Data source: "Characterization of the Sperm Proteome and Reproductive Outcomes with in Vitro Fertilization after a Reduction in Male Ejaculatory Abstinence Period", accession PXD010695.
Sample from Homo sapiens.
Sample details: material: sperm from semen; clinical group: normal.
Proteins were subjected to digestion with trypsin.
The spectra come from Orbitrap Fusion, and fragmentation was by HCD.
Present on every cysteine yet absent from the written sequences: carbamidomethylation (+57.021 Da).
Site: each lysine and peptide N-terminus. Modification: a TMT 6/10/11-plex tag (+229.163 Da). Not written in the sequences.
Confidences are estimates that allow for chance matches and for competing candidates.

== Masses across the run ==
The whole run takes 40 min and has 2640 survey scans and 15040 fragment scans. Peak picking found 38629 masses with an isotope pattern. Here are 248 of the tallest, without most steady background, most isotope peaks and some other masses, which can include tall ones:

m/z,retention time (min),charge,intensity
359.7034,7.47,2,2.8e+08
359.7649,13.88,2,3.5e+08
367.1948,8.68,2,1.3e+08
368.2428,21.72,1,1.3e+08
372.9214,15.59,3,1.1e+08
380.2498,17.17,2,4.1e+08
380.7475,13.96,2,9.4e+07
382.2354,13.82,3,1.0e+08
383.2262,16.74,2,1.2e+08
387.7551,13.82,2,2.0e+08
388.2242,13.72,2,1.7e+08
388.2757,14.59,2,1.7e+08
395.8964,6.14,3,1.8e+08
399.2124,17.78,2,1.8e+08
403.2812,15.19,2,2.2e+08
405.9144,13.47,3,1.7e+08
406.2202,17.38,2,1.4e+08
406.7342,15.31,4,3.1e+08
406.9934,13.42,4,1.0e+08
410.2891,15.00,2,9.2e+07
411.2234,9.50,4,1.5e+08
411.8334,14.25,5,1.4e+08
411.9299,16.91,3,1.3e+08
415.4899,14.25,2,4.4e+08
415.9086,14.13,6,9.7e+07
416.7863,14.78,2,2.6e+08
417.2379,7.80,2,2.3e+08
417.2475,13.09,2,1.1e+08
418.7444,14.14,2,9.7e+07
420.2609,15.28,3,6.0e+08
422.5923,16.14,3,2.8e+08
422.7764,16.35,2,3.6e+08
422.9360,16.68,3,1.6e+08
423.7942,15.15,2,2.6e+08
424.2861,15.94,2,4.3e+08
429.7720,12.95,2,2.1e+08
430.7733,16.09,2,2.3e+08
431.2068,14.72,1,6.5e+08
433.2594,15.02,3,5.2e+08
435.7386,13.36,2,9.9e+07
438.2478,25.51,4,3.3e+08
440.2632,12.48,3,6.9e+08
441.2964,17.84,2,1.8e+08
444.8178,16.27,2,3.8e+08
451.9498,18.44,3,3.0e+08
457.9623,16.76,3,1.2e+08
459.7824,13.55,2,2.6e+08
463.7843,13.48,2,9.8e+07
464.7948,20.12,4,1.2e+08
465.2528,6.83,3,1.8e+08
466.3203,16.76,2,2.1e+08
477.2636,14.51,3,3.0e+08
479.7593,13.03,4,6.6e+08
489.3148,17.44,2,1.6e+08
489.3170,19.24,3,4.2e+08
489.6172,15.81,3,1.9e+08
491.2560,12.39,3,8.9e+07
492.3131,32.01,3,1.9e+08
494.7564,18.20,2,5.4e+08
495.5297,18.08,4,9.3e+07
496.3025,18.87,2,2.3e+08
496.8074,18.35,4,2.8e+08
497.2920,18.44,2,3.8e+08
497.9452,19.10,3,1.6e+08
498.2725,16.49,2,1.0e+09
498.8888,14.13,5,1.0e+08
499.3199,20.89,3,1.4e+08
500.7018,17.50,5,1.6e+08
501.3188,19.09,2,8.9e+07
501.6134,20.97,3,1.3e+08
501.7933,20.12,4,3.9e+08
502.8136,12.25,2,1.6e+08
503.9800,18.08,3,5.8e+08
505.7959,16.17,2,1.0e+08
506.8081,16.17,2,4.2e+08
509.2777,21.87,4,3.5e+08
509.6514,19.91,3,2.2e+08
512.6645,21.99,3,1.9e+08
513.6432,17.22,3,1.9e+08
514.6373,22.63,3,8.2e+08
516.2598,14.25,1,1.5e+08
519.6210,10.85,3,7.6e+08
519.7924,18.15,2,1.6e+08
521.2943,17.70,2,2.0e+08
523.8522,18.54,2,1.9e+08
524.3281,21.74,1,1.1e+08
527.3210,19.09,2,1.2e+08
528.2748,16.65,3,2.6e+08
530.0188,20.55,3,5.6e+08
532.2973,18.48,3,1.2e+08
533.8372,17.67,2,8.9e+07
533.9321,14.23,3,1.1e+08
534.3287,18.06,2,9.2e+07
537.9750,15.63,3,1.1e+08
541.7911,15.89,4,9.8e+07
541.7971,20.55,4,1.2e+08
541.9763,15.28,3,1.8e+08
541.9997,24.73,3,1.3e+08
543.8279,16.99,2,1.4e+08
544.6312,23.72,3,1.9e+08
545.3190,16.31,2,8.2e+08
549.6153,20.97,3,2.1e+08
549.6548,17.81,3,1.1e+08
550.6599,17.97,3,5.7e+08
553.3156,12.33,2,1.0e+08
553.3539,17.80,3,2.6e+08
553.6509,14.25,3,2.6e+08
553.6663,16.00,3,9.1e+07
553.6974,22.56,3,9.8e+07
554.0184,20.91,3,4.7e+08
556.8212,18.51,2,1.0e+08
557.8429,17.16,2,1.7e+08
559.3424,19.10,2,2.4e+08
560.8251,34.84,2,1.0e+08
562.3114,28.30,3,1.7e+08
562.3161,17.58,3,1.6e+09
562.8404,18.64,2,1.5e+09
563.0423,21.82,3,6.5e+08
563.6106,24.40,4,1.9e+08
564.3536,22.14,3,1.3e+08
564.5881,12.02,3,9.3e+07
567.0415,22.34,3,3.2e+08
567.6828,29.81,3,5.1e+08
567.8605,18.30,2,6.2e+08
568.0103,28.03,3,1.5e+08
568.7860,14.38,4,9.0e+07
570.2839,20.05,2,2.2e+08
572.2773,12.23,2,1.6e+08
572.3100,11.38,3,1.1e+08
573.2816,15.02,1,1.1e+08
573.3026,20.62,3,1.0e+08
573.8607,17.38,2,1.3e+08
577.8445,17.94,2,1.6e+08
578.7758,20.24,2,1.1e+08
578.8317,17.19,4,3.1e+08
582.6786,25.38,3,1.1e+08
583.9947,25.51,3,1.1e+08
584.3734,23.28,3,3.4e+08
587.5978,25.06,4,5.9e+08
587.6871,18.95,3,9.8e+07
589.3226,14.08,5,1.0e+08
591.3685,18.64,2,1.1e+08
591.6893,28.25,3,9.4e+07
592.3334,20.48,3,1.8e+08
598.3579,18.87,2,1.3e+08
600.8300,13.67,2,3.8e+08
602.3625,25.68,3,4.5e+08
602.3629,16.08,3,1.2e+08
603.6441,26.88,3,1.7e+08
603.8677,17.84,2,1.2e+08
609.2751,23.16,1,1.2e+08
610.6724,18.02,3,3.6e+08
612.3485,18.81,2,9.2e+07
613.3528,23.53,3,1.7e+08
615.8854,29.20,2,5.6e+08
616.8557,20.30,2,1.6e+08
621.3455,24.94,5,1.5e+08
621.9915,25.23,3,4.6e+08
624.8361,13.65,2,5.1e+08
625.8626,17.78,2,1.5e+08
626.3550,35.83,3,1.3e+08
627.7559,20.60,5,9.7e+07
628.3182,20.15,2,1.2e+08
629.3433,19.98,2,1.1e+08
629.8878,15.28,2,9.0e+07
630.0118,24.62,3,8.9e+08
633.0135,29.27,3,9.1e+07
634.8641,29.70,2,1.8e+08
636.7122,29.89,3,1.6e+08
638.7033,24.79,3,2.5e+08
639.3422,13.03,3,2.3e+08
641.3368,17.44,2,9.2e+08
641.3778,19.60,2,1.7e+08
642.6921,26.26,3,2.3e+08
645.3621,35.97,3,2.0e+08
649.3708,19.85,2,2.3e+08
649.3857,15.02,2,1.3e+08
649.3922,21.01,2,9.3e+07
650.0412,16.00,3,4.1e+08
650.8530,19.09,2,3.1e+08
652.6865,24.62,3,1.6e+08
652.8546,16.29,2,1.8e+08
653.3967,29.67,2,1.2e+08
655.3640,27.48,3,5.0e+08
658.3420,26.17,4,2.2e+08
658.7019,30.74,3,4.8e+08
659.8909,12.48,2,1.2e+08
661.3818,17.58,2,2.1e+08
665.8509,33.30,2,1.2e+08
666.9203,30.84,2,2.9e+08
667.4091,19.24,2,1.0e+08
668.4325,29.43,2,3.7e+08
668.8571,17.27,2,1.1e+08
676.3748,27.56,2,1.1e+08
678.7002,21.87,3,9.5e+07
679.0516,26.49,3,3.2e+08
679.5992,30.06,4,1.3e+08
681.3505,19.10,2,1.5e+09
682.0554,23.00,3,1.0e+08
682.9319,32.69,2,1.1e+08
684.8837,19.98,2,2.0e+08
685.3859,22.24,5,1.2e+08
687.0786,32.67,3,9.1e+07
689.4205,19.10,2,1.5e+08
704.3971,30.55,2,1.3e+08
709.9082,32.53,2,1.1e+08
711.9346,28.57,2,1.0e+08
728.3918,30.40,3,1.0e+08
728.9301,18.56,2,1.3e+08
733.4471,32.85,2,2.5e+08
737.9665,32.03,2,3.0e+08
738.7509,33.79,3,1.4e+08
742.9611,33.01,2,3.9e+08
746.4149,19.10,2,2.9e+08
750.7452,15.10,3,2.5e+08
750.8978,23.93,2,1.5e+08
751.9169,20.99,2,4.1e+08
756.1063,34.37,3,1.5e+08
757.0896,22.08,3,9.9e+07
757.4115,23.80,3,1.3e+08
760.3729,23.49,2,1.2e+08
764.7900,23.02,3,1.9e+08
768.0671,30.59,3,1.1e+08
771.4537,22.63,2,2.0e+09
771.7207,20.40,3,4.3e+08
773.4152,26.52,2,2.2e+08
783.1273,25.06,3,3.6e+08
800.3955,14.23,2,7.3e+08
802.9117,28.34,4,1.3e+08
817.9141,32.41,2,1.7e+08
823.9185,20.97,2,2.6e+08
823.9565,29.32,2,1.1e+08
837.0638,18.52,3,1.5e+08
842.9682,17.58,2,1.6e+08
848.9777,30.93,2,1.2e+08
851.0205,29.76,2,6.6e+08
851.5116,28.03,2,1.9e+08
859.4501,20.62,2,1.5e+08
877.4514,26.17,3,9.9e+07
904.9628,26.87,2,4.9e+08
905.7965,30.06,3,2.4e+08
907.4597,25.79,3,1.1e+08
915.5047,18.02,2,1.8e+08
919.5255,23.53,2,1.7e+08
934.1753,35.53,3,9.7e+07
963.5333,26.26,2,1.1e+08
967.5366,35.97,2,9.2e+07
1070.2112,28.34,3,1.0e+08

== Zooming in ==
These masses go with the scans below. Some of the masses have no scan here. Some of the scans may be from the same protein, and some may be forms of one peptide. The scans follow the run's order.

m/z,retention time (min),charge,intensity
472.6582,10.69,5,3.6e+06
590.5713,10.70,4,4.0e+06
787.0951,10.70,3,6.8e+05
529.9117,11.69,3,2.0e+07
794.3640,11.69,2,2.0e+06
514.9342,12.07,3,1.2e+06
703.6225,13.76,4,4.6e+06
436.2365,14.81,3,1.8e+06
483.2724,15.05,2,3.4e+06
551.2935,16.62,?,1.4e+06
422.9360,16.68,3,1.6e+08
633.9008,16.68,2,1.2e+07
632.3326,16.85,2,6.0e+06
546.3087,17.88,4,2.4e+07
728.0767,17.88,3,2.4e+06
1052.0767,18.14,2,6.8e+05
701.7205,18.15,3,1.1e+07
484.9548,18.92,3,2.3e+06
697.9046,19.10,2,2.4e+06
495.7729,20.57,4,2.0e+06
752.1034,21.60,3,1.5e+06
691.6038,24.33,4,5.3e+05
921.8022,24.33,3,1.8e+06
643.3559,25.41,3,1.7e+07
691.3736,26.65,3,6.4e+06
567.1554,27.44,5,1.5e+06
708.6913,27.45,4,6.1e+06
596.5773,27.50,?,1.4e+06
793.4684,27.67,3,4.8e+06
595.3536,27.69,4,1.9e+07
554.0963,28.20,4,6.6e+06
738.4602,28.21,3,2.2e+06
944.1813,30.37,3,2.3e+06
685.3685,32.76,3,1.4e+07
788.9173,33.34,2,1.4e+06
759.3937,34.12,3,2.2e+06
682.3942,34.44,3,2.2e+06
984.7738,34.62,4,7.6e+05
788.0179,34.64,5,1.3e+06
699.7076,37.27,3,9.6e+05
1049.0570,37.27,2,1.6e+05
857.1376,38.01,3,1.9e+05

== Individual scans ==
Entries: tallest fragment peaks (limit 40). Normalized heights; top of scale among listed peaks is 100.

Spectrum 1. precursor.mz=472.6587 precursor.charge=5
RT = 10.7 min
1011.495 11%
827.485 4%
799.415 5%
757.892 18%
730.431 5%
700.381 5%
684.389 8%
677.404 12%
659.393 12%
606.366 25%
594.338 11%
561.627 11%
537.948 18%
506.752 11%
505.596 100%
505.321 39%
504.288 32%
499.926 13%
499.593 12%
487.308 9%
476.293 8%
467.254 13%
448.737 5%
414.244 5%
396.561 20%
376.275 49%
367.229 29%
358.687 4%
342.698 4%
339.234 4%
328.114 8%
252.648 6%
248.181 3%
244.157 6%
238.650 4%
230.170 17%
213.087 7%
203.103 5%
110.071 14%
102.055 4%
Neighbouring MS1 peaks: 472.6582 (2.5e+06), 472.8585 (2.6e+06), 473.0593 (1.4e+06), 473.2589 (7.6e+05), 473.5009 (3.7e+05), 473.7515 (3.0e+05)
Ions assigned: b9 3+ at 505.596, y1 at 376.275, y2 at 505.321, b2 at 504.288, b1 at 367.229, y3 at 606.366, b6 3+ at 396.561, b10 3+ at 537.948, b9 2+ at 757.892, intact tag at 230.170, Imm-H at 110.071, b8 3+ at 467.254, y4-H2O at 659.393, y4 at 677.404, b11 3+ at 561.627, b6 2+ at 594.338, y2-H2O at 487.308, internal PDD at 328.114, a2 at 476.293, internal PDKN at 684.389, internal PD at 213.087, b2 2+ at 252.648, y2-H2O 2+ at 244.157, y5-H2O at 730.431, y6-H2O 2+ at 414.244, b8 2+ at 700.381, b4 2+ at 358.687, a1 at 339.234, y6-H2O at 827.485, Imm-E at 102.055
Peptide call: HHPDKNPDDPAATEK, confident, 99%

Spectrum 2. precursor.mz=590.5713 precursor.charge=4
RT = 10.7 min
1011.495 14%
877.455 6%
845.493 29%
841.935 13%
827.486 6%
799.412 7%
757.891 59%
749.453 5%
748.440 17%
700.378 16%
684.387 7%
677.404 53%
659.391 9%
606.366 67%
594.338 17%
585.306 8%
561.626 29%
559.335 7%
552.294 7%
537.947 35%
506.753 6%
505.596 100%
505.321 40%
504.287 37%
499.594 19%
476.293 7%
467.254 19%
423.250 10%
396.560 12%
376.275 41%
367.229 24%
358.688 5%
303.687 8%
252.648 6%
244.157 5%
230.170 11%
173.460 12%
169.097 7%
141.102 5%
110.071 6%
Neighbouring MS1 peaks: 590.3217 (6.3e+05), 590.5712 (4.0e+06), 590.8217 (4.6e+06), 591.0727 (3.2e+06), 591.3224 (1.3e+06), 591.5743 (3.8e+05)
The same neutral mass as scan 1, at another charge and at about the same time. Shared peaks include that scan's b9 2+, b9 3+, b10 3+, b11 3+, y1, y2, y3 and y4.
Ions assigned: b9 3+ at 505.596, y3 at 606.366, b9 2+ at 757.891, y4 at 677.404, y1 at 376.275, y2 at 505.321, b2 at 504.287, b10 3+ at 537.947, y6 at 845.493, b11 3+ at 561.626, b1 at 367.229, b8 3+ at 467.254, b6 2+ at 594.338, y5 at 748.440, b8 2+ at 700.378, b11 2+ at 841.935, b6 3+ at 396.560, intact tag at 230.170, y6 2+ at 423.250, y4-H2O at 659.391, b12 3+ at 585.306, y3 2+ at 303.687, internal PDKN at 684.387, internal PA at 169.097, a2 at 476.293, Imm-H at 110.071, b12 2+ at 877.455, b2 2+ at 252.648, y6-H2O at 827.486, b4 2+ at 358.688, y2-H2O 2+ at 244.157, internal PA-CO at 141.102
Peptide call: HHPDKNPDDPAATEK, confident, 99%

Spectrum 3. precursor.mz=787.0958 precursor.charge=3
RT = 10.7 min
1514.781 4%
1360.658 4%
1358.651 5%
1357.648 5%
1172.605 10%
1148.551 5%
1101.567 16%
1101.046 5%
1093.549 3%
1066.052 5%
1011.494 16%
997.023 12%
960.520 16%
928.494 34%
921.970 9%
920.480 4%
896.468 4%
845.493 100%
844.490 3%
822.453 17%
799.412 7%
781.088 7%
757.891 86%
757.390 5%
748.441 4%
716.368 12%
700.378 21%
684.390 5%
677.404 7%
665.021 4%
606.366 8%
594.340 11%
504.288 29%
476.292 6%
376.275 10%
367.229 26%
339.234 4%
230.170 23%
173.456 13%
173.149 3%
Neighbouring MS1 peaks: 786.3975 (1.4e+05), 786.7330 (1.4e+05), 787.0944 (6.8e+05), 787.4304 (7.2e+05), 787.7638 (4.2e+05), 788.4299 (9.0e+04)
The same neutral mass as scan 1, in a different charge state and at about the same time. Recurring here: scan 1's b1, b2, b6 2+, b8 2+, b9 2+, y1, y3 and y4.
Ions assigned: y6 at 845.493, b9 2+ at 757.891, y13 2+ at 928.494, b2 at 504.288, b1 at 367.229, intact tag at 230.170, b8 2+ at 700.378, y11 2+ at 822.453, y7 at 960.520, y14 2+ at 997.023, b4 at 716.368, b6 2+ at 594.340, y9 at 1172.605, y1 at 376.275, y3 at 606.366, y4 at 677.404, prec-H2O 3+ at 781.088, a2 at 476.292, internal PDKN at 684.390, y5 at 748.441, internal PDKNPD at 896.468, a1 at 339.234, b9 at 1514.781, y14 3+ at 665.021
Peptide call: HHPDKNPDDPAATEK, confident, 99%

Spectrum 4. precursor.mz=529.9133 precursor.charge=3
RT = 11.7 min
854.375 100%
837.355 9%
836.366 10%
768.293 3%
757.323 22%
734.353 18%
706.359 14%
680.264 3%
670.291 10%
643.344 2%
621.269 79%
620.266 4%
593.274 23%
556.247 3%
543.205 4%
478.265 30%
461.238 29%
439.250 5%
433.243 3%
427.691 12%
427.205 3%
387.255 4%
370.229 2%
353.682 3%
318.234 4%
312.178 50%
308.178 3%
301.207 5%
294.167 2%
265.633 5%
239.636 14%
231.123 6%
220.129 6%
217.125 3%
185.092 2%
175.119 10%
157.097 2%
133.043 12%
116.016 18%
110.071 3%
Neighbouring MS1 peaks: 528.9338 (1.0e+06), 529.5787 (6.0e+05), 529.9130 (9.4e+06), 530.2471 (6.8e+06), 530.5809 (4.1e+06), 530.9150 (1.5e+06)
Ions assigned: y7 at 854.375, b3 at 621.269, y2 at 312.178, b2 at 461.238, a3 at 593.274, y6 at 757.323, b4 at 734.353, a4 at 706.359, y7 2+ at 427.691, Imm-C(cam) at 133.043, y5 at 670.291, y7-H2O at 836.366, y1 at 175.119, y7-NH3 at 837.355, b1 at 301.207, internal PSNED at 543.205, y3 at 427.205, a2 at 433.243, y4 at 556.247, Imm-H at 110.071, internal PSNEDH at 680.264, internal PS-CO at 157.097, y2-H2O at 294.167, internal PS at 185.092
Peptide call: ACCIPSNEDHR, confident, 99%

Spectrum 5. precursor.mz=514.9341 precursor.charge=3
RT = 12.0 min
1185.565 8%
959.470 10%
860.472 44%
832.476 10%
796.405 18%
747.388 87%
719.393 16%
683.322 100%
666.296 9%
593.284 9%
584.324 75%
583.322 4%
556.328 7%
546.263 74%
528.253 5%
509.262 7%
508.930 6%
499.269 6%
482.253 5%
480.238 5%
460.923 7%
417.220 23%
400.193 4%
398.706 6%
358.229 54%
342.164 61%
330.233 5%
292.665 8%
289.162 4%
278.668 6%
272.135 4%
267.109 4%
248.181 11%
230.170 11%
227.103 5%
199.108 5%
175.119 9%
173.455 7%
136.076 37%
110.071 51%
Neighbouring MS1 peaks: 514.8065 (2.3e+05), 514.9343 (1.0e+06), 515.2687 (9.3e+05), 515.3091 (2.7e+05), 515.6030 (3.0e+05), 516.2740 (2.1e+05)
Ions assigned: y5 at 683.322, b4 at 747.388, b3 at 584.324, y4 at 546.263, y5 2+ at 342.164, b1 at 358.229, Imm-H at 110.071, b5 at 860.472, Imm-Y at 136.076, y3 at 417.220, y6 at 796.405, a4 at 719.393, intact tag at 230.170, a5 at 832.476, y7 at 959.470, y1 at 175.119, y5-NH3 at 666.296, y9 2+ at 593.284, y9 at 1185.565, prec-NH3 3+ at 509.262, a3 at 556.328, b6 2+ at 499.269, prec-H2O 3+ at 508.930, y6 2+ at 398.706, a1 at 330.233, internal PE at 227.103, internal PE-CO at 199.108, y7 2+ at 480.238, y4-H2O at 528.253, internal HE at 267.109, y2-NH3 at 272.135, y3-NH3 at 400.193, y2 at 289.162
Peptide call: QPEYIHEQNR, confident, 99%

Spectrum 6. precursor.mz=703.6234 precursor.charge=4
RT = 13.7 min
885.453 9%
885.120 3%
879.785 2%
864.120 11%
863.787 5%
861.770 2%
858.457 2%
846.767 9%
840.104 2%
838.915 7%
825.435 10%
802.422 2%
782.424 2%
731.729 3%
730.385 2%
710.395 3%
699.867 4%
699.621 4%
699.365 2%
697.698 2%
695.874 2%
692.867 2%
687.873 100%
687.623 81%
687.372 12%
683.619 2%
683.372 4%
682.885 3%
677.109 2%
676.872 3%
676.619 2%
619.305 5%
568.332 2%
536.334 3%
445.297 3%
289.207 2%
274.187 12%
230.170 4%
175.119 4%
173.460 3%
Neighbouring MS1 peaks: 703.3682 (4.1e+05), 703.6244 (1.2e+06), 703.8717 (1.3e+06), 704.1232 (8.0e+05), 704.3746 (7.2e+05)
Ions assigned: prec-CH4SO 4+ iso1 at 687.873, prec-CH4SO 4+ at 687.623, y2 at 274.187, b16 3+ at 846.767, y12 2+ at 838.915, y5 at 619.305, intact tag at 230.170, prec-NH3 4+ iso2 at 699.867, prec-NH3 4+ iso1 at 699.621, y1 at 175.119, b13 3+ at 731.729, b6 2+ at 568.332, a1 at 289.207, b17 3+ at 879.785, prec-NH3 4+ at 699.365
Peptide call: SM[+15.9949]VNTKPEKTEEDSEEVR, possible, 60% / something unlisted, possible, 40%

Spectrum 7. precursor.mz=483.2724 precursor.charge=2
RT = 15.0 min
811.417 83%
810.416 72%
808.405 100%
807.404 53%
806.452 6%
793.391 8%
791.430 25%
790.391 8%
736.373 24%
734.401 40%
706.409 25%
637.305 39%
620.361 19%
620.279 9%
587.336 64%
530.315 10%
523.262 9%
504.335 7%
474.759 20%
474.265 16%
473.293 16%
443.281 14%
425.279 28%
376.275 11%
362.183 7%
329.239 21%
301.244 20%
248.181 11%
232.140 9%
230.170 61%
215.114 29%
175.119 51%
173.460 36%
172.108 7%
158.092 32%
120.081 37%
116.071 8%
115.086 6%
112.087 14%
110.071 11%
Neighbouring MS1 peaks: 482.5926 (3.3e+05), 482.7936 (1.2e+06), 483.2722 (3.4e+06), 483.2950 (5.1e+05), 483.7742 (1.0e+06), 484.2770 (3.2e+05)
Ions assigned: b4 at 587.336, intact tag at 230.170, y1 at 175.119, b5 at 734.401, y6 at 637.305, Imm-F at 120.081, y1-NH3 at 158.092, y2-NH3 at 215.114, b6 at 791.430, a5 at 706.409, b1 at 329.239, prec-NH3 2+ at 474.759, a1 at 301.244, prec-H2O 2+ at 474.265, b2 at 443.281, Imm-R-NH3 at 112.087, b3 at 530.315, y5 at 523.262, y6-NH3 at 620.279, y2 at 232.140, y3-NH3 at 362.183
Peptide call: VNSGFGR, confident, 99%

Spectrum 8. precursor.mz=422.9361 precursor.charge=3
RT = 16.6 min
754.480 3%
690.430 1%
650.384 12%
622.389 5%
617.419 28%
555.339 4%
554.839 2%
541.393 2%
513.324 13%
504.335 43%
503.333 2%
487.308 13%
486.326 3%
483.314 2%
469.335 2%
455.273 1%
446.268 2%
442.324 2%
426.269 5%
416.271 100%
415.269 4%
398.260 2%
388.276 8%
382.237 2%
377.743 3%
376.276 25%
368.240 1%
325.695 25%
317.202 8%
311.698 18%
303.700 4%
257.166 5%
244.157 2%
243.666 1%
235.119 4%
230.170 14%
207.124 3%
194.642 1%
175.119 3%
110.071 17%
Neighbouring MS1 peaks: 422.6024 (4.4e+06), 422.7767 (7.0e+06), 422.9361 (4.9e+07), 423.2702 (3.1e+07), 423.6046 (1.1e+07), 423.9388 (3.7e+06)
Ions assigned: b2 at 416.271, y2 at 504.335, y3 at 617.419, y1 at 376.276, b4 2+ at 325.695, Imm-H at 110.071, intact tag at 230.170, y2-NH3 at 487.308, b3 at 513.324, b4 at 650.384, b1 at 317.202, a2 at 388.276, y5 2+ at 426.269, a4 at 622.389, internal PH at 235.119, y2-H2O at 486.326, y4 at 754.480, internal PH-CO at 207.124, y4 2+ at 377.743, b2-H2O at 398.260, b5 2+ at 382.237, y2-NH3 2+ at 244.157, b6 2+ at 446.268
Peptide call: SVPHLQK, confident, 99%

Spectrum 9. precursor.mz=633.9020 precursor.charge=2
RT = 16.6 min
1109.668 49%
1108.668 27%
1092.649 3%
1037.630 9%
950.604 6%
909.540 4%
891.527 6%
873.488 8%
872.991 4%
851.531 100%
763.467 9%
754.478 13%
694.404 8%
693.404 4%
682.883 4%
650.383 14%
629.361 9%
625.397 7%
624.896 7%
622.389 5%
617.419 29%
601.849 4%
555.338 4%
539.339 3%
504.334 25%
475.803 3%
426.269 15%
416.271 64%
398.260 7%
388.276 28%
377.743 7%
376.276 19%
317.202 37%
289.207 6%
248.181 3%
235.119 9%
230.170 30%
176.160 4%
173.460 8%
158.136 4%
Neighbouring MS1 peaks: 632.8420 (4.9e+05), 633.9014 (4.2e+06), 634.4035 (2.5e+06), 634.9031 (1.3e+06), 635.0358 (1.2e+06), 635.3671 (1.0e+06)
The same neutral mass as scan 8, in a different charge state and at about the same time. Recurring here: that scan's b2, b4, y1, y2, y3, y4, y4 2+ and y5 2+.
Ions assigned: y5 at 851.531, b2 at 416.271, b1 at 317.202, intact tag at 230.170, y3 at 617.419, a2 at 388.276, y2 at 504.334, y1 at 376.276, y5 2+ at 426.269, b4 at 650.383, y4 at 754.478, internal PH at 235.119, b5 at 763.467, prec-H2O 2+ iso1 at 625.397, prec-H2O 2+ at 624.896, b2-H2O at 398.260, y4 2+ at 377.743, a1 at 289.207, b6 at 891.527, y6 at 950.604, a4 at 622.389, y6 2+ at 475.803
Peptide call: SVPHLQK, confident, 99%

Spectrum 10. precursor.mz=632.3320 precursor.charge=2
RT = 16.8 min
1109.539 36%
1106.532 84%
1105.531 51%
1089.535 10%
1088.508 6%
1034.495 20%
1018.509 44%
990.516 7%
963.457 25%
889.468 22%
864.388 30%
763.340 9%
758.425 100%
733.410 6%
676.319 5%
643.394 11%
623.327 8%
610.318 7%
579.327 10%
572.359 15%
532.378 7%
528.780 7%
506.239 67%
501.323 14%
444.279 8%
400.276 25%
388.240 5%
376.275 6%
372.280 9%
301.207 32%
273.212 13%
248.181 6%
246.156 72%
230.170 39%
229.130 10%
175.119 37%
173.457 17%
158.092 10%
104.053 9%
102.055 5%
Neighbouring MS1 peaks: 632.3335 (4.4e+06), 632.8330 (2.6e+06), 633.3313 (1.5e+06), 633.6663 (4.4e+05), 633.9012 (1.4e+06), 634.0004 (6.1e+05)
Ions assigned: b6 at 758.425, y2 at 246.156, y4 at 506.239, b8 at 1018.509, intact tag at 230.170, y1 at 175.119, b1 at 301.207, y8 at 864.388, b2 at 400.276, y9 at 963.457, b7 at 889.468, b4 at 572.359, b3 at 501.323, a1 at 273.212, b5 at 643.394, y1-NH3 at 158.092, b9 at 1089.535, y2-NH3 at 229.130, a2 at 372.280, y7 at 763.340, Imm-M at 104.053, prec-H2O 2+ at 623.327, a8 at 990.516, Imm-E at 102.055
Peptide call: AVTAADMEAR, confident, 99%

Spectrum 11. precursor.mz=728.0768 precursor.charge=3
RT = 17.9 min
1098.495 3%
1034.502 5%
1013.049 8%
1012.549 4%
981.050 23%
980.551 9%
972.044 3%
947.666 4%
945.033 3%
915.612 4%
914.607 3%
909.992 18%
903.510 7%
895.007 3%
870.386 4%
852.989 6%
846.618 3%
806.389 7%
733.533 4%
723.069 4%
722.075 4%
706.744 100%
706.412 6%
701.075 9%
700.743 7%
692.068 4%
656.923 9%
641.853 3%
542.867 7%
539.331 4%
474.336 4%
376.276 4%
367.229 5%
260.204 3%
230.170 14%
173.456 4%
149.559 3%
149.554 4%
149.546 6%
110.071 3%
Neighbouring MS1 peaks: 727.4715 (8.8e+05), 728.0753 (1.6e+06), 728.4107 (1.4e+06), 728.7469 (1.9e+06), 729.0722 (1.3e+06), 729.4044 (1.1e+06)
Ions assigned: prec-CH4SO 3+ at 706.744, intact tag at 230.170, y7 2+ at 656.923, b5-CH4SO at 806.389, y11 2+ at 903.510, y5 2+ at 542.867, y10 2+ at 852.989, b7-CH4SO at 1034.502, prec-H2O 3+ at 722.075, y4 at 947.666, y4 2+ at 474.336, y2 at 733.533, b5 at 870.386, y1 at 376.276, Imm-H at 110.071, y3 at 846.618, y11-NH3 2+ at 895.007, b7 at 1098.495
Peptide call: M[+15.9949]TNYDVEHTIKK, confident, 99%

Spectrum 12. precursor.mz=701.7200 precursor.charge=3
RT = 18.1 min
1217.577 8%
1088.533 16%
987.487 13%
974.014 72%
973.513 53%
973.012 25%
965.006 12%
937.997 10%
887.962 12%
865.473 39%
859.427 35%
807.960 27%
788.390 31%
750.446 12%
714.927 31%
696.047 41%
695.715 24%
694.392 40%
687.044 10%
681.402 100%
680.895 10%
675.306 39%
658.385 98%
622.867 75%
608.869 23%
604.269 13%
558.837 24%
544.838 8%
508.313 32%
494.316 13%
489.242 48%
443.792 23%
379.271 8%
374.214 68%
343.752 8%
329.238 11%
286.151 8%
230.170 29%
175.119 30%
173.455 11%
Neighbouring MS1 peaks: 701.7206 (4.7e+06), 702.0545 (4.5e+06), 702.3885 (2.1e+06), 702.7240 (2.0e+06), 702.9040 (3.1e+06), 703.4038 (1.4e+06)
Ions assigned: b8 2+ at 658.385, b7 2+ at 622.867, y3 at 374.214, y4 at 489.242, prec-NH3 3+ at 696.047, y6 at 675.306, b12 2+ at 865.473, y8 at 859.427, b5 2+ at 508.313, b9 2+ at 714.927, y7 at 788.390, y1 at 175.119, intact tag at 230.170, b11 2+ at 807.960, b6 2+ at 558.837, prec-H2O 3+ at 695.715, b4 2+ at 443.792, y10 at 1088.533, y5 at 604.269, y9 at 987.487, b10 2+ at 750.446, y14 2+ at 887.962, b1 at 329.238, b2 2+ at 343.752, y11 at 1217.577, b3 2+ at 379.271, y2-NH3 at 286.151
Peptide call: VKAEETQAIADDAQR, confident, 99%

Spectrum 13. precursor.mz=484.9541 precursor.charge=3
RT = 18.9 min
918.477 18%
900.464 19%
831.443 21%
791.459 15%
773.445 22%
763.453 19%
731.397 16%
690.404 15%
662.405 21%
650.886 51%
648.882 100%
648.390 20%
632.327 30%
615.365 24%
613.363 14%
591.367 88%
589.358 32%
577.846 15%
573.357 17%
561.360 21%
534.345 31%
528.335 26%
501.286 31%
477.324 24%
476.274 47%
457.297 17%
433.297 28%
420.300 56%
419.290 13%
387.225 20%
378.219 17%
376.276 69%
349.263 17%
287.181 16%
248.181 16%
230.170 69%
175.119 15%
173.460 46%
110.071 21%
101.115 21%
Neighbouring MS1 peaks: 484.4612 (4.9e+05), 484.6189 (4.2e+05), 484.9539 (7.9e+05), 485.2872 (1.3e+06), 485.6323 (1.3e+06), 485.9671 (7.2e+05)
Ions assigned: y4 at 591.367, y1 at 376.276, intact tag at 230.170, b2 at 476.274, b3 at 589.358, y3 at 534.345, y2 at 477.324, b5-H2O at 773.445, a3 at 561.360, y5 at 662.405, internal LTTA at 387.225, y6 at 763.453, y4-H2O at 573.357, y4-H2O 2+ at 287.181, b4 at 690.404, b5 at 791.459
Peptide call: VM[+15.9949]LTTAGGTK, confident, 99%

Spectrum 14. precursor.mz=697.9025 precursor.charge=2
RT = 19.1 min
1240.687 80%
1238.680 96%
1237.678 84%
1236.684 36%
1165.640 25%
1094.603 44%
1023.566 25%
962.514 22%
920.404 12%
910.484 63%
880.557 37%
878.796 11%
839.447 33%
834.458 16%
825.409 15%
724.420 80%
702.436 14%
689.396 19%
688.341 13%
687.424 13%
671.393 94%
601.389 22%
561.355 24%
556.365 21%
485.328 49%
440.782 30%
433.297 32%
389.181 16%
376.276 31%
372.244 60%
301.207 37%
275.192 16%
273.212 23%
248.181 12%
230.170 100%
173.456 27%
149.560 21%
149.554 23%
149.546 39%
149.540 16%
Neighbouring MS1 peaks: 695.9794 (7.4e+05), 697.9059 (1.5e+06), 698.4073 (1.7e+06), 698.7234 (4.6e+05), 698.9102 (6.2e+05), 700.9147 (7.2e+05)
Ions assigned: intact tag at 230.170, b5 at 671.393, y4 at 724.420, y6 at 910.484, b2 at 372.244, b3 at 485.328, y8 at 1094.603, b1 at 301.207, y5 at 839.447, y2 at 433.297, y1 at 376.276, y7 at 1023.566, y3 at 561.355, a1 at 273.212, b7 at 962.514, b4 at 556.365, prec-NH3 2+ at 689.396, b6 at 834.458
Peptide call: AAIADYQGK, probable, 90%

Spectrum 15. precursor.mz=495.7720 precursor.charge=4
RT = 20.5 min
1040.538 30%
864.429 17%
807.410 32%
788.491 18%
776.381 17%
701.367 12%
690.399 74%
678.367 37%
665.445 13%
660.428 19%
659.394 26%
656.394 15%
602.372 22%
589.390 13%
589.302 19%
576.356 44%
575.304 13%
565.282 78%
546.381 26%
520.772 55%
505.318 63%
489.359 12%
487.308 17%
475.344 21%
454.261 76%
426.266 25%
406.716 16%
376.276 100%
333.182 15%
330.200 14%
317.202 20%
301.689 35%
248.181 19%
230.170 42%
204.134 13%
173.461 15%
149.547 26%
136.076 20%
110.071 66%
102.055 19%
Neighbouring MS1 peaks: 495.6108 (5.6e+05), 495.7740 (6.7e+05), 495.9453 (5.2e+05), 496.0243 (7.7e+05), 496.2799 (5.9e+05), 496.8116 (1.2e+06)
Ions assigned: y1 at 376.276, b2 at 454.261, y4 at 690.399, Imm-H at 110.071, y2 at 505.318, b7 2+ at 520.772, y3 at 576.356, intact tag at 230.170, b7 at 1040.538, a2 at 426.266, b1 at 317.202, b8 2+ at 589.302, Imm-E at 102.055, y2-H2O at 487.308, b5 2+ at 406.716, b4 2+ at 333.182
Peptide call: SHPNFLDHINAEK, confident, 99%

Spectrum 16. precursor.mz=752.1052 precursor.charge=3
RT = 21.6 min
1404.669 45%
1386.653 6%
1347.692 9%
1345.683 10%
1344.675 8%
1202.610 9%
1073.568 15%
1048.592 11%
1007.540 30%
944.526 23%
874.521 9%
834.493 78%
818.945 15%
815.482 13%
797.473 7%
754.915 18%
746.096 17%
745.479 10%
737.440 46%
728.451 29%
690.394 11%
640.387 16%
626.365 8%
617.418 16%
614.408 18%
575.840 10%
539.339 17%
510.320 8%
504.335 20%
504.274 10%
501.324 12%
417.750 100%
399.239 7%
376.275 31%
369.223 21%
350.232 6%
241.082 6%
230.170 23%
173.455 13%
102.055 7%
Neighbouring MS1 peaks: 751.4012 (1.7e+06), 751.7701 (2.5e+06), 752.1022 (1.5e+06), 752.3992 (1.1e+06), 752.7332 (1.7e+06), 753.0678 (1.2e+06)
Ions assigned: y1 at 376.275, y4-NH3 at 728.451, intact tag at 230.170, y2 at 504.335, b9 2+ at 754.915, prec-NH3 3+ at 746.096, y3 at 617.418, b10 2+ at 818.945, b8 2+ at 690.394, y4 at 745.479, b6 2+ at 575.840, y5 at 874.521, y9-H2O at 1347.692, b7 2+ at 626.365, b5 2+ at 510.320, Imm-E at 102.055
Peptide call: IKSTMMTQEQIQK as its M+1 isotope, confident, 99%

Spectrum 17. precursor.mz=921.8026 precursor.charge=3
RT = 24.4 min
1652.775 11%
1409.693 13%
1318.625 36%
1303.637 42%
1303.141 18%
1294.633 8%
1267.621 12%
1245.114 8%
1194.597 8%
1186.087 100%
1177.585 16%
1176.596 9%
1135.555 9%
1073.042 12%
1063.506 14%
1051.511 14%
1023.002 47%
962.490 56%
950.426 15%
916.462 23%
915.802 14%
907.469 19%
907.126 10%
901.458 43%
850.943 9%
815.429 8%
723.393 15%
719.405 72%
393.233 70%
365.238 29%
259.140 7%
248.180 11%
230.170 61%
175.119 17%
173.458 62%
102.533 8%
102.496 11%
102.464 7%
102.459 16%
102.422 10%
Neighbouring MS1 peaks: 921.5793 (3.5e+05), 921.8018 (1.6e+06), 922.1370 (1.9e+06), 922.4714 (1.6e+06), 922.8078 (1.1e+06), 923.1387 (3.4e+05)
Ions assigned: y23 2+ at 1186.087, y7 at 719.405, b1 at 393.233, intact tag at 230.170, y10 at 962.490, b17 2+ at 1023.002, b14 2+ at 901.458, y14 at 1318.625, a1 at 365.238, y1 at 175.119, b10 2+ at 723.393, b6 at 950.426, prec-H2O 3+ at 915.802, b7 at 1063.506, b18 2+ at 1051.511, y21 2+ at 1073.042, y17 2+ at 850.943, b20-H2O 2+ at 1135.555, b8 at 1176.596, b12 2+ at 815.429, y2-NH3 at 259.140
Peptide call: YPECGNLLLRPSGDGADGVSVTTR, probable, 90%

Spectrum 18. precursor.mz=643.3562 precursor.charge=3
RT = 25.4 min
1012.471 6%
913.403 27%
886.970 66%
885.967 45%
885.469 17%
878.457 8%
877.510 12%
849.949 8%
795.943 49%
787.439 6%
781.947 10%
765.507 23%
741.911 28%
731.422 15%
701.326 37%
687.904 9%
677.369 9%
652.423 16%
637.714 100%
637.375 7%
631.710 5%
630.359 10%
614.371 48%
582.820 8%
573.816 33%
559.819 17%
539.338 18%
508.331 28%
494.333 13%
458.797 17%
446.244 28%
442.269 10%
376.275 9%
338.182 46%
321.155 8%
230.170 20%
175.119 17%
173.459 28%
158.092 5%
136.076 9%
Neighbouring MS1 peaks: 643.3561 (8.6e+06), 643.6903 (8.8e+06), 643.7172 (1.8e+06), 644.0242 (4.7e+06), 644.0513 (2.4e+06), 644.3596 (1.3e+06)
Ions assigned: b10 2+ at 795.943, b7 2+ at 614.371, y2 at 338.182, y5 at 701.326, b2 at 446.244, b5 2+ at 508.331, y10 2+ at 741.911, y7 at 913.403, intact tag at 230.170, y1 at 175.119, b4 2+ at 458.797, b9 2+ at 731.422, b8 2+ at 687.904, Imm-Y at 136.076, y2-NH3 at 321.155, y8 at 1012.471, y1-NH3 at 158.092
Peptide call: TDIKVPDFSEYR, confident, 99%

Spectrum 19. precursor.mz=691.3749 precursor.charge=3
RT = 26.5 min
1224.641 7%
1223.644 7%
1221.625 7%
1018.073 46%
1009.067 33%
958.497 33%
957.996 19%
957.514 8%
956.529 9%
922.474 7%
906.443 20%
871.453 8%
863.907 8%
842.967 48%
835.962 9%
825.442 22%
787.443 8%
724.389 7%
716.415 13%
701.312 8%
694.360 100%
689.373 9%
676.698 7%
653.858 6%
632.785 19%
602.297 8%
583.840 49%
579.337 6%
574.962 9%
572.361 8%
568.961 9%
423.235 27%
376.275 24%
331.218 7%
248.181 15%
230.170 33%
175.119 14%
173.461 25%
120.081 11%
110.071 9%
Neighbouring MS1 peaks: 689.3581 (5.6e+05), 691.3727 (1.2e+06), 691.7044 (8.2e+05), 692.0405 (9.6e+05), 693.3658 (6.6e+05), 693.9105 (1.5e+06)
Ions assigned: b4 at 694.360, y8 2+ at 583.840, intact tag at 230.170, y3 at 423.235, b11 2+ at 825.442, b6 at 906.443, y1 at 175.119, Imm-F at 120.081, y13 2+ at 871.453, b1 at 331.218, b3 at 579.337
Peptide call: TFTDPDSAIKDTFR, probable, 90%

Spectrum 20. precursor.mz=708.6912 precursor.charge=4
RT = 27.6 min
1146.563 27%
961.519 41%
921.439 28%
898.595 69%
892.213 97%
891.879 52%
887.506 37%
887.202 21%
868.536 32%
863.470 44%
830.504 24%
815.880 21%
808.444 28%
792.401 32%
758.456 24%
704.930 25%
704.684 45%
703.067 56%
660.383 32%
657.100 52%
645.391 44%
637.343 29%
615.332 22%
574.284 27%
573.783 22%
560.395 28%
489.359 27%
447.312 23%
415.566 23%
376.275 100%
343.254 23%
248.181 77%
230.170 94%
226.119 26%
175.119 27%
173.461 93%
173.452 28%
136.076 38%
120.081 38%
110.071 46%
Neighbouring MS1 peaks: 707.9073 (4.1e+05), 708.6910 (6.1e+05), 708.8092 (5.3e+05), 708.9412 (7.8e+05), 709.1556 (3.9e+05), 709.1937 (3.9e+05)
Ions assigned: y1 at 376.275, intact tag at 230.170, y6 at 898.595, y11 3+ at 657.100, b5 at 863.470, b10 3+ at 645.391, Imm-Y at 136.076, y3 at 560.395, y15 3+ at 830.504, y2 at 447.312, b1 at 343.254
Peptide call: LLEYDKENIKPQILAK, probable, 90%

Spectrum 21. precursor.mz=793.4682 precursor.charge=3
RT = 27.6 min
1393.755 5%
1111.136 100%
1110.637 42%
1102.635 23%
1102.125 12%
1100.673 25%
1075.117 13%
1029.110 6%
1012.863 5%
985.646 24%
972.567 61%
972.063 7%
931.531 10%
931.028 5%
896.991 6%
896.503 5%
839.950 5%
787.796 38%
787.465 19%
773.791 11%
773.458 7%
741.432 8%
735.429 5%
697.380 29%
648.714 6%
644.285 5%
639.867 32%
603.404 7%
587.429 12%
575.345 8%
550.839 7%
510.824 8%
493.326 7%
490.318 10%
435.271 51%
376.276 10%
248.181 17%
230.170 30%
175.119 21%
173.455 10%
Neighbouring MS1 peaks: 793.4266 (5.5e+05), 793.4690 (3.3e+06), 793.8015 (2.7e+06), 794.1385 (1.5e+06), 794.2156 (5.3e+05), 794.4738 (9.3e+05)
Ions assigned: b11 2+ at 972.567, y3 at 435.271, prec-NH3 3+ at 787.796, y8 2+ at 639.867, intact tag at 230.170, y9 2+ at 697.380, b6 at 1100.673, b5 at 985.646, b13 2+ at 1102.635, y1 at 175.119, prec-H2O 3+ at 787.465, b1 at 587.429, y6 2+ at 510.824, y7 2+ at 575.345, b5 2+ at 493.326, b6 2+ at 550.839, b12 2+ at 1029.110, y12 2+ at 839.950, y9 at 1393.755
Peptide call: KIGLDDEEKLDLFR, confident, 99%

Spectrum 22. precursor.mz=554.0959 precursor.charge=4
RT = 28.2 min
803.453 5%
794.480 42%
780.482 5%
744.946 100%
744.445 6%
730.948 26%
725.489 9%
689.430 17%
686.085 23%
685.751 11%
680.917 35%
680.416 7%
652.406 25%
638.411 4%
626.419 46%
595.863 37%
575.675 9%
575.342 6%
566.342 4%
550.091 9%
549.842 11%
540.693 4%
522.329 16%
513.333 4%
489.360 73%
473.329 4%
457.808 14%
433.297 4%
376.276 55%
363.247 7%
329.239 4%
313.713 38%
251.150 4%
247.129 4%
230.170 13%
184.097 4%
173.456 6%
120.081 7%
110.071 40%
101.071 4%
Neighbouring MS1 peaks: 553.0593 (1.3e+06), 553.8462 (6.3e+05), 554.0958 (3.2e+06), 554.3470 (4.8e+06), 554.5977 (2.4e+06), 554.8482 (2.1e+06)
Ions assigned: b9 2+ at 744.946, y2 at 489.360, y1 at 376.276, y3 at 626.419, b10 2+ at 794.480, Imm-H at 110.071, y3 2+ at 313.713, b6 2+ at 595.863, b8 2+ at 680.917, b7 2+ at 652.406, b5 2+ at 522.329, b4 2+ at 457.808, intact tag at 230.170, prec-NH3 4+ at 549.842, y4 at 725.489, prec-NH3 4+ iso1 at 550.091, b11 3+ at 575.675, y4 2+ at 363.247, Imm-F at 120.081, Imm-Q at 101.071, b1 at 329.239, internal HL at 251.150
Peptide call: VLKDEFLGQVHLK, confident, 99%

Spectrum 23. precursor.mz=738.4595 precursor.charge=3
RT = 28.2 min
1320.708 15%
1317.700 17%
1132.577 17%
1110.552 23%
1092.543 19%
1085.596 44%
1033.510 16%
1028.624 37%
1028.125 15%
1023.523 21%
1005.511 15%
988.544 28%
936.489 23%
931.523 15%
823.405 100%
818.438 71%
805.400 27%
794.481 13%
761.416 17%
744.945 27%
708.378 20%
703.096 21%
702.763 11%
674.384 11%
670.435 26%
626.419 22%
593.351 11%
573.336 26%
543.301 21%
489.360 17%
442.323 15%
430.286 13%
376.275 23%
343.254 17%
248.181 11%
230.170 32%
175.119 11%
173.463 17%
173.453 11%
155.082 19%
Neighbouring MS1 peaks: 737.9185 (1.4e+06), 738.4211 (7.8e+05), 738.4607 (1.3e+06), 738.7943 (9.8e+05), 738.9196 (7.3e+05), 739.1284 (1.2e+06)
The same neutral mass as scan 22, in a different charge state and at about the same time. The peaks in common include scan 22's b9 2+, b10 2+, y1, y2 and y3.
Ions assigned: intact tag at 230.170, b9 2+ at 744.945, y1 at 376.275, y3 at 626.419, y2 at 489.360, b2 at 442.323, b10 2+ at 794.481
Peptide call: VLKDEFLGQVHLK, probable, 90%
Another precursor seems to contribute: LVLDLTQQCR/2 at m/z 737.92, with y1 at 175.119, b4 at 670.435, y6 at 805.400, y8 at 1033.510, y9 at 1132.577

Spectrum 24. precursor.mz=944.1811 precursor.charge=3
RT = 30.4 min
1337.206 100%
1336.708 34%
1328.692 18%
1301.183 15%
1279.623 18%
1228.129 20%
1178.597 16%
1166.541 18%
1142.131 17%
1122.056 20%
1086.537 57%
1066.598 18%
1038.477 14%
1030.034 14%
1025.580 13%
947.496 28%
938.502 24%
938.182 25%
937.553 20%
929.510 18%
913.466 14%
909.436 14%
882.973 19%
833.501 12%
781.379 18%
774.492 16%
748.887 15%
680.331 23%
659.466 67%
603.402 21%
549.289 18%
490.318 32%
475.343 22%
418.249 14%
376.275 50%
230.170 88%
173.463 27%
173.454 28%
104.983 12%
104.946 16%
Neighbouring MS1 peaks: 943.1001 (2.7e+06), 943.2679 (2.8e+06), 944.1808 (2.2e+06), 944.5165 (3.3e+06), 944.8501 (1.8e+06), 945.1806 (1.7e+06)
Ions assigned: intact tag at 230.170, y4 at 659.466, b14 2+ at 1086.537, y1 at 376.275, b12 2+ at 947.496, prec-H2O 3+ at 938.182, prec-NH3 3+ at 938.502, b4 at 680.331, y2 at 475.343, b17 2+ at 1228.129, y6 at 937.553, b15 2+ at 1122.056, b11 2+ at 882.973, b8 at 1166.541, b3 at 549.289, y7 at 1066.598, b5 at 781.379, b9 at 1279.623, b16 2+ at 1178.597, y5 at 774.492, b6 at 909.436, b7 at 1038.477, b2 at 418.249, y13 2+ at 1025.580
Peptide call: STMMTQEQIQKEYDALVK, confident, 99%

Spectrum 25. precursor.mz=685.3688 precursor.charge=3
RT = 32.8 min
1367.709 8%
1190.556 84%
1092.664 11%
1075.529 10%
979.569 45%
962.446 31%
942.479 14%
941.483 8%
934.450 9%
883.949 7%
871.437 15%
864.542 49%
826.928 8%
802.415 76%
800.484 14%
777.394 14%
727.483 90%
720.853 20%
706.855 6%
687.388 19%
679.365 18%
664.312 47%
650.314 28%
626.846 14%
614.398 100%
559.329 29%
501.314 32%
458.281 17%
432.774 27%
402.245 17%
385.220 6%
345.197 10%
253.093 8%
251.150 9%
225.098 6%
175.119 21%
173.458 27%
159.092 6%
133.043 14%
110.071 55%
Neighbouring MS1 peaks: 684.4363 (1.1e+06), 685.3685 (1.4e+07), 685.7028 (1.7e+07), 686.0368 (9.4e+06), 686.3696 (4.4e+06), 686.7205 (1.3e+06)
Ions assigned: y5 at 614.398, y6 at 727.483, b8 at 1190.556, b5 at 802.415, Imm-H at 110.071, y7 at 864.542, b9 2+ at 664.312, y8 at 979.569, y4 at 501.314, b6 at 962.446, b3 at 559.329, y7 2+ at 432.774, y1 at 175.119, b10 2+ at 720.853, b4 at 687.388, prec-H2O 3+ at 679.365, b2 at 458.281, y3 at 402.245, b11 2+ at 777.394, Imm-C(cam) at 133.043, y10 2+ at 626.846, b7 at 1075.529, b1 at 345.197, a6 at 934.450, internal HL at 251.150, b12 2+ at 826.928, internal DH at 253.093, y11 at 1367.709, b13 2+ at 883.949, internal DH-CO at 225.098, y3-NH3 at 385.220
Peptide call: DLTQDCLDHLLVNLR, confident, 99%

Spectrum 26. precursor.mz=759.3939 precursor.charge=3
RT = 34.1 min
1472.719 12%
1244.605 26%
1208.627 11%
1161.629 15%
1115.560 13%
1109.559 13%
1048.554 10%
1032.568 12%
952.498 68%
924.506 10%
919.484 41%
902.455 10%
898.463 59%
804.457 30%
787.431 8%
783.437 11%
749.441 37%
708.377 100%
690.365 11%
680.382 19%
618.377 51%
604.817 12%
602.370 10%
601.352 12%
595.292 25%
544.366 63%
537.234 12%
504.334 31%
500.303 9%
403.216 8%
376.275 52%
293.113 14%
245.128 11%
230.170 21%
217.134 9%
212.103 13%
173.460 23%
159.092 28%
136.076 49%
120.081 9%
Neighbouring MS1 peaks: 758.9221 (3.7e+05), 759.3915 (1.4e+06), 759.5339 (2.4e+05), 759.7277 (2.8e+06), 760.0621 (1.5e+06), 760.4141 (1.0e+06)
Ions assigned: b4 at 708.377, b6 at 952.498, y1 at 376.275, y3 at 618.377, Imm-Y at 136.076, y5 at 919.484, y2 at 504.334, y4 at 804.457, Imm-W at 159.092, b8 at 1244.605, b3 at 595.292, intact tag at 230.170, a4 at 680.382, internal YE at 293.113, b7 at 1115.560, b10 at 1472.719, y6 at 1032.568, y3-NH3 at 601.352, internal PFYE at 537.234, b4-H2O at 690.365, internal PF at 245.128, y5-NH3 at 902.455, a6 at 924.506, Imm-F at 120.081, internal PF-CO at 217.134
Peptide call: DYSLPFYEIDWNQK, confident, 99%

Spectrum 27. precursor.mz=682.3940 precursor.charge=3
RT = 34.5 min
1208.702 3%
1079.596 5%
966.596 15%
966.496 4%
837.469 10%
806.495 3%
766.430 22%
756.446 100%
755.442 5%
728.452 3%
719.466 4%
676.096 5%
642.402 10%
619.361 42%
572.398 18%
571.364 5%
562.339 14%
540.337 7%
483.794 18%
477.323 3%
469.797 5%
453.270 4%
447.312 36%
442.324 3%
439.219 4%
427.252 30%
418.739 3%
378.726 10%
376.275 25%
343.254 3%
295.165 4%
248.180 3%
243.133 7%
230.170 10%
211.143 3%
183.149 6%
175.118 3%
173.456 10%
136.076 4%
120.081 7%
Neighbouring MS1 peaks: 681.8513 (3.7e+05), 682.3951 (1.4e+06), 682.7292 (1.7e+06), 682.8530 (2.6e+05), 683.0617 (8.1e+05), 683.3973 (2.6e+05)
Ions assigned: b5 at 756.446, y4 at 619.361, y2 at 447.312, internal LLEA at 427.252, y1 at 376.275, y5 at 766.430, y3 at 562.339, intact tag at 230.170, b4 at 642.402, y6 at 837.469, Imm-F at 120.081, internal LE at 243.133, internal PL-CO at 183.149, b3 at 571.364, y8 at 1079.596, internal PLLE at 453.270, b9 at 1208.702, b2 at 442.324, b1 at 343.254, a5 at 728.452, internal PL at 211.143
Peptide call: IVEANPLLEAFGN[+0.9840]AK, confident, 99%

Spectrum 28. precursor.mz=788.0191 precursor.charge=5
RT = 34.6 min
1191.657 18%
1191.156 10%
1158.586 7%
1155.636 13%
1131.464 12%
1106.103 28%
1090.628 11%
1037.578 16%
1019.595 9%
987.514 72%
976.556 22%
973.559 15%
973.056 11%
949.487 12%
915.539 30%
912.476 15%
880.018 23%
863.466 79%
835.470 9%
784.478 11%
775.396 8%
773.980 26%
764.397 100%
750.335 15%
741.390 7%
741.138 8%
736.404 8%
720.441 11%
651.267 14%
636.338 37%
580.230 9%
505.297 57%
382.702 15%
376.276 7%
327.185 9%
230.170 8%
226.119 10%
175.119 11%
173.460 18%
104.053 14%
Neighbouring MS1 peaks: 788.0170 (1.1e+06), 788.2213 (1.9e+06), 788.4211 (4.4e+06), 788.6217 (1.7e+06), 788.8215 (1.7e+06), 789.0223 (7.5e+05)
Ions assigned: b4 at 764.397, b5 at 863.466, y25 3+ at 987.514, b2 at 505.297, b3 at 636.338, y15 2+ at 915.539, y18 2+ at 1106.103, y12 2+ at 773.980, y14 2+ at 880.018, b6 at 976.556, y20 2+ iso1 at 1191.657, y17 2+ at 1037.578, y23 3+ at 912.476, y16 2+ iso1 at 973.559, Imm-M at 104.053, internal PQCGHA at 651.267, y19 2+ at 1155.636, b21 3+ at 949.487, y6 at 720.441, y16 2+ at 973.056, y10 at 1090.628, y1 at 175.119, y20 2+ at 1191.156, internal PQ at 226.119, internal PQCGH at 580.230, y9 at 1019.595, a5 at 835.470, intact tag at 230.170, a4 at 736.404
Peptide call: FQMQVLPQCGHAVHEDAPDKVAEAVATFLIR, confident, 99%

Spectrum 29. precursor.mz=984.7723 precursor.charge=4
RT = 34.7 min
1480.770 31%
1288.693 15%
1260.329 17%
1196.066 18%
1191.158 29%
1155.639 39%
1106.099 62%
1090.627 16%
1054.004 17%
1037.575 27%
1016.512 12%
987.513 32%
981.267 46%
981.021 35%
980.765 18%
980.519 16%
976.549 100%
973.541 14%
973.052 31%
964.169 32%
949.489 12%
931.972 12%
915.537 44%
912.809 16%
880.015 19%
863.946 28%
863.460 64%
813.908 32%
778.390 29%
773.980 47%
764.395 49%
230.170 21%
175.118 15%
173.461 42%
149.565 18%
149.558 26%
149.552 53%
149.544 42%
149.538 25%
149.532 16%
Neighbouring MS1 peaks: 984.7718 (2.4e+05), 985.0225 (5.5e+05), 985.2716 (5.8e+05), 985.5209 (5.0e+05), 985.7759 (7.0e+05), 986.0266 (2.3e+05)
The same neutral mass as scan 28, at another charge and at about the same time. The peaks in common include scan 28's y14 2+, y15 2+, y16 2+, y17 2+, y18 2+, y19 2+, y20 2+ and y25 3+.
Ions assigned: b6 at 976.549, b5 at 863.460, y18 2+ at 1106.099, b4 at 764.395, y12 2+ at 773.980, prec-NH3 4+ iso3 at 981.267, y15 2+ at 915.537, y19 2+ at 1155.639, prec-NH3 4+ iso2 at 981.021, y25 3+ at 987.513, b12 2+ at 813.908, y25 2+ at 1480.770, y16 2+ at 973.052, b11 2+ at 778.390, y20 2+ at 1191.158, y17 2+ at 1037.575, intact tag at 230.170, y14 2+ at 880.015, prec-NH3 4+ iso1 at 980.765, b16 2+ at 1054.004, prec-NH3 4+ at 980.519, y10 at 1090.627, y1 at 175.118, b14 2+ at 931.972, b21 3+ at 949.489
Peptide call: FQMQVLPQCGHAVHEDAPDKVAEAVATFLIR, probable, 90%

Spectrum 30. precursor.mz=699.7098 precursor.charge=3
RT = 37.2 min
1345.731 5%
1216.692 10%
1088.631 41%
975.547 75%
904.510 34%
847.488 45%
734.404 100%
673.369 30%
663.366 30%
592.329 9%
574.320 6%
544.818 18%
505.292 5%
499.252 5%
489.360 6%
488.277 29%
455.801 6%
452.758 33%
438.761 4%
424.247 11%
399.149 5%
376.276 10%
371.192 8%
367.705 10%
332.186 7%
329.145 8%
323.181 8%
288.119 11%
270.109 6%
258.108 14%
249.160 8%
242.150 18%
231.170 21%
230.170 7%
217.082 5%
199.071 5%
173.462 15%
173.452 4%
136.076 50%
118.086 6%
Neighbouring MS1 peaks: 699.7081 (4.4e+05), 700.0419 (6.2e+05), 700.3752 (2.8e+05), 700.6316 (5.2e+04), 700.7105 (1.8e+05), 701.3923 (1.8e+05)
Ions assigned: b5 at 734.404, b8 at 975.547, Imm-Y at 136.076, b6 at 847.488, b9 at 1088.631, b7 at 904.510, b4 at 663.366, y2 at 231.170, internal LQ at 242.150, internal QE at 258.108, internal EAS at 288.119, b10 at 1216.692, b3 at 592.329, internal LQE at 371.192, internal QEA at 329.145, intact tag at 230.170, b3-H2O at 574.320, internal EAS-H2O at 270.109, y1 at 118.086, internal SE at 217.082, internal SE-H2O at 199.071, b11 at 1345.731
Peptide call: FQSAAIGALQEASEAYLV, confident, 99%

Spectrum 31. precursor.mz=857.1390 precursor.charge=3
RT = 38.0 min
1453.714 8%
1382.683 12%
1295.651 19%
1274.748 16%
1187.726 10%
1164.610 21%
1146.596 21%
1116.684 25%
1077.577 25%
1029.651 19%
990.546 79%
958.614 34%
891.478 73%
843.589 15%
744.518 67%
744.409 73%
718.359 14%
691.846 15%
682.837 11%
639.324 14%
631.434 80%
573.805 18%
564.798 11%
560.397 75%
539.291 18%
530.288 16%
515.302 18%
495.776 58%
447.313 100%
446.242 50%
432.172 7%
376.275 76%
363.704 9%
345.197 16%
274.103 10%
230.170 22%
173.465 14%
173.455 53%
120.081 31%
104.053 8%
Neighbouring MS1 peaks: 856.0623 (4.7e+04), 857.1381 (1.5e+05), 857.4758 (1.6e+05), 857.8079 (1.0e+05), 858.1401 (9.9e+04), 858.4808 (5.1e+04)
Ions assigned: y2 at 447.313, y4 at 631.434, b7 at 990.546, y1 at 376.275, y3 at 560.397, b5 at 744.409, b6 at 891.478, y5 at 744.518, y7 at 958.614, Imm-F at 120.081, b8 at 1077.577, y9 at 1116.684, intact tag at 230.170, b9-H2O at 1146.596, b9 at 1164.610, b10 at 1295.651, y8 at 1029.651, b3 at 515.302, b1 at 345.197, y11 at 1274.748, y6 at 843.589, b11 at 1382.683, y10 at 1187.726, internal SAD at 274.103, Imm-M at 104.053, b12 at 1453.714
Peptide call: N[+0.9840]AVTQFVSSMSASADVLALAK, confident, 99%

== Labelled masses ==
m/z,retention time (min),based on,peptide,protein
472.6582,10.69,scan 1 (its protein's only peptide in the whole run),HHPDKNPDDPAATEK,DNAJC5B (rests on one peptide)
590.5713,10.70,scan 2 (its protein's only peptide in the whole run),HHPDKNPDDPAATEK,DNAJC5B (rests on one peptide)
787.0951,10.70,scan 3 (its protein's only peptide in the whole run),HHPDKNPDDPAATEK,DNAJC5B (rests on one peptide)
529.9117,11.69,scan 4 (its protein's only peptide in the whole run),ACCIPSNEDHR,DEFB118 (rests on one peptide)
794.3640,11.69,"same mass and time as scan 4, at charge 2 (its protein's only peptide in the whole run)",ACCIPSNEDHR,DEFB118 (rests on one peptide)
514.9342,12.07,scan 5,QPEYIHEQNR,DNAH6
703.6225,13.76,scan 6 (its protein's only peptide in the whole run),SM[+15.9949]VNTKPEKTEEDSEEVR (uncertain),"CDC37, if the peptide is right (rests on one peptide)"
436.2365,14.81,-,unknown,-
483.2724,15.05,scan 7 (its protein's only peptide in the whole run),VNSGFGR,HSPA13 (rests on one peptide)
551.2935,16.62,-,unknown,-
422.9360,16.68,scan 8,SVPHLQK,ANXA2 (or a close relative)
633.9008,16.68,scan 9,SVPHLQK,ANXA2 (or a close relative)
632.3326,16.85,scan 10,AVTAADMEAR,CAPN5
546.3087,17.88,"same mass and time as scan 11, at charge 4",M[+15.9949]TNYDVEHTIKK,ANXA6
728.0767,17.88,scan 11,M[+15.9949]TNYDVEHTIKK,ANXA6
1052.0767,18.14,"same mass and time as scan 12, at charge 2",VKAEETQAIADDAQR,DNAH6
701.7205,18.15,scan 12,VKAEETQAIADDAQR,DNAH6
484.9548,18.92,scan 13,VM[+15.9949]LTTAGGTK,MYO6
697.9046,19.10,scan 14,AAIADYQGK,DNAH6
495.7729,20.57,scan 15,SHPNFLDHINAEK,AK7
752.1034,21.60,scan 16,IKSTMMTQEQIQK as its M+1 isotope,MYO6
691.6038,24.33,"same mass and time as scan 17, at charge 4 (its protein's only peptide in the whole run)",YPECGNLLLRPSGDGADGVSVTTR,STAP2 (rests on one peptide)
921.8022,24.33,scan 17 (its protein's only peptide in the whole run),YPECGNLLLRPSGDGADGVSVTTR,STAP2 (rests on one peptide)
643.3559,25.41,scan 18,TDIKVPDFSEYR,UQCRFS1 (or a close relative)
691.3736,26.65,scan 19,TFTDPDSAIKDTFR,DNAH6
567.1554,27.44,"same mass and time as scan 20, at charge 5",LLEYDKENIKPQILAK,DNAH6
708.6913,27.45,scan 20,LLEYDKENIKPQILAK,DNAH6
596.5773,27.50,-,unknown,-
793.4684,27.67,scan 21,KIGLDDEEKLDLFR,MYO6
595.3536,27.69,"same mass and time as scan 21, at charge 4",KIGLDDEEKLDLFR,MYO6
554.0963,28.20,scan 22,VLKDEFLGQVHLK,CAPN5
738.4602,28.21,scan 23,VLKDEFLGQVHLK,CAPN5
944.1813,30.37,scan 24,STMMTQEQIQKEYDALVK,MYO6
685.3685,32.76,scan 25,DLTQDCLDHLLVNLR,AK7
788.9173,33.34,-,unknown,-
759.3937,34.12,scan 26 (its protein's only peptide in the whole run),DYSLPFYEIDWNQK,SPMIP3 (rests on one peptide)
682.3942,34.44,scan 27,IVEANPLLEAFGN[+0.9840]AK,MYO6
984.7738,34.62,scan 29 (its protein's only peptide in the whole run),FQMQVLPQCGHAVHEDAPDKVAEAVATFLIR,PPME1 (rests on one peptide)
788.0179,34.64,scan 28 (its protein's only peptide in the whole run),FQMQVLPQCGHAVHEDAPDKVAEAVATFLIR,PPME1 (rests on one peptide)
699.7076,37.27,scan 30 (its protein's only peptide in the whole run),FQSAAIGALQEASEAYLV,H3-3A (or a close relative) (rests on one peptide)
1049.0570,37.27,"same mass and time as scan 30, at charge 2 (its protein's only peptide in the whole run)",FQSAAIGALQEASEAYLV,H3-3A (or a close relative) (rests on one peptide)
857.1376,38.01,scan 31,N[+0.9840]AVTQFVSSMSASADVLALAK,UQCRFS1 (or a close relative)

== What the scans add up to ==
- Scans 5, 12, 14, 19 and 20: 5 peptides of Dynein axonemal heavy chain 6 (DNAH6, Q9C0G6). These scans cover residues 86-95, 1298-1306, 2757-2771, 2841-2856 and 3617-3630 of its 4158 residues.
- Scans 10, 22 and 23: 2 peptides of Calpain-5 (CAPN5, O15484). These scans cover residues 234-243 and 586-598 of its 640 residues.
- Scans 13, 16, 21, 24 and 27: 5 peptides of Unconventional myosin-VI (MYO6, Q9UM54). These scans cover residues 182-196, 326-339, 394-403 and 885-904 of its 1294 residues.
- Scans 15 and 25: 2 peptides of Adenylate kinase 7 (AK7, Q96M32). These scans cover residues 183-195 and 314-328 of its 723 residues.
- Scans 18 and 31: 2 peptides of Cytochrome b-c1 complex subunit Rieske, mitochondrial (UQCRFS1, P47985). These scans cover residues 81-92 and 131-151 of its 274 residues. Each could also come from a close relative.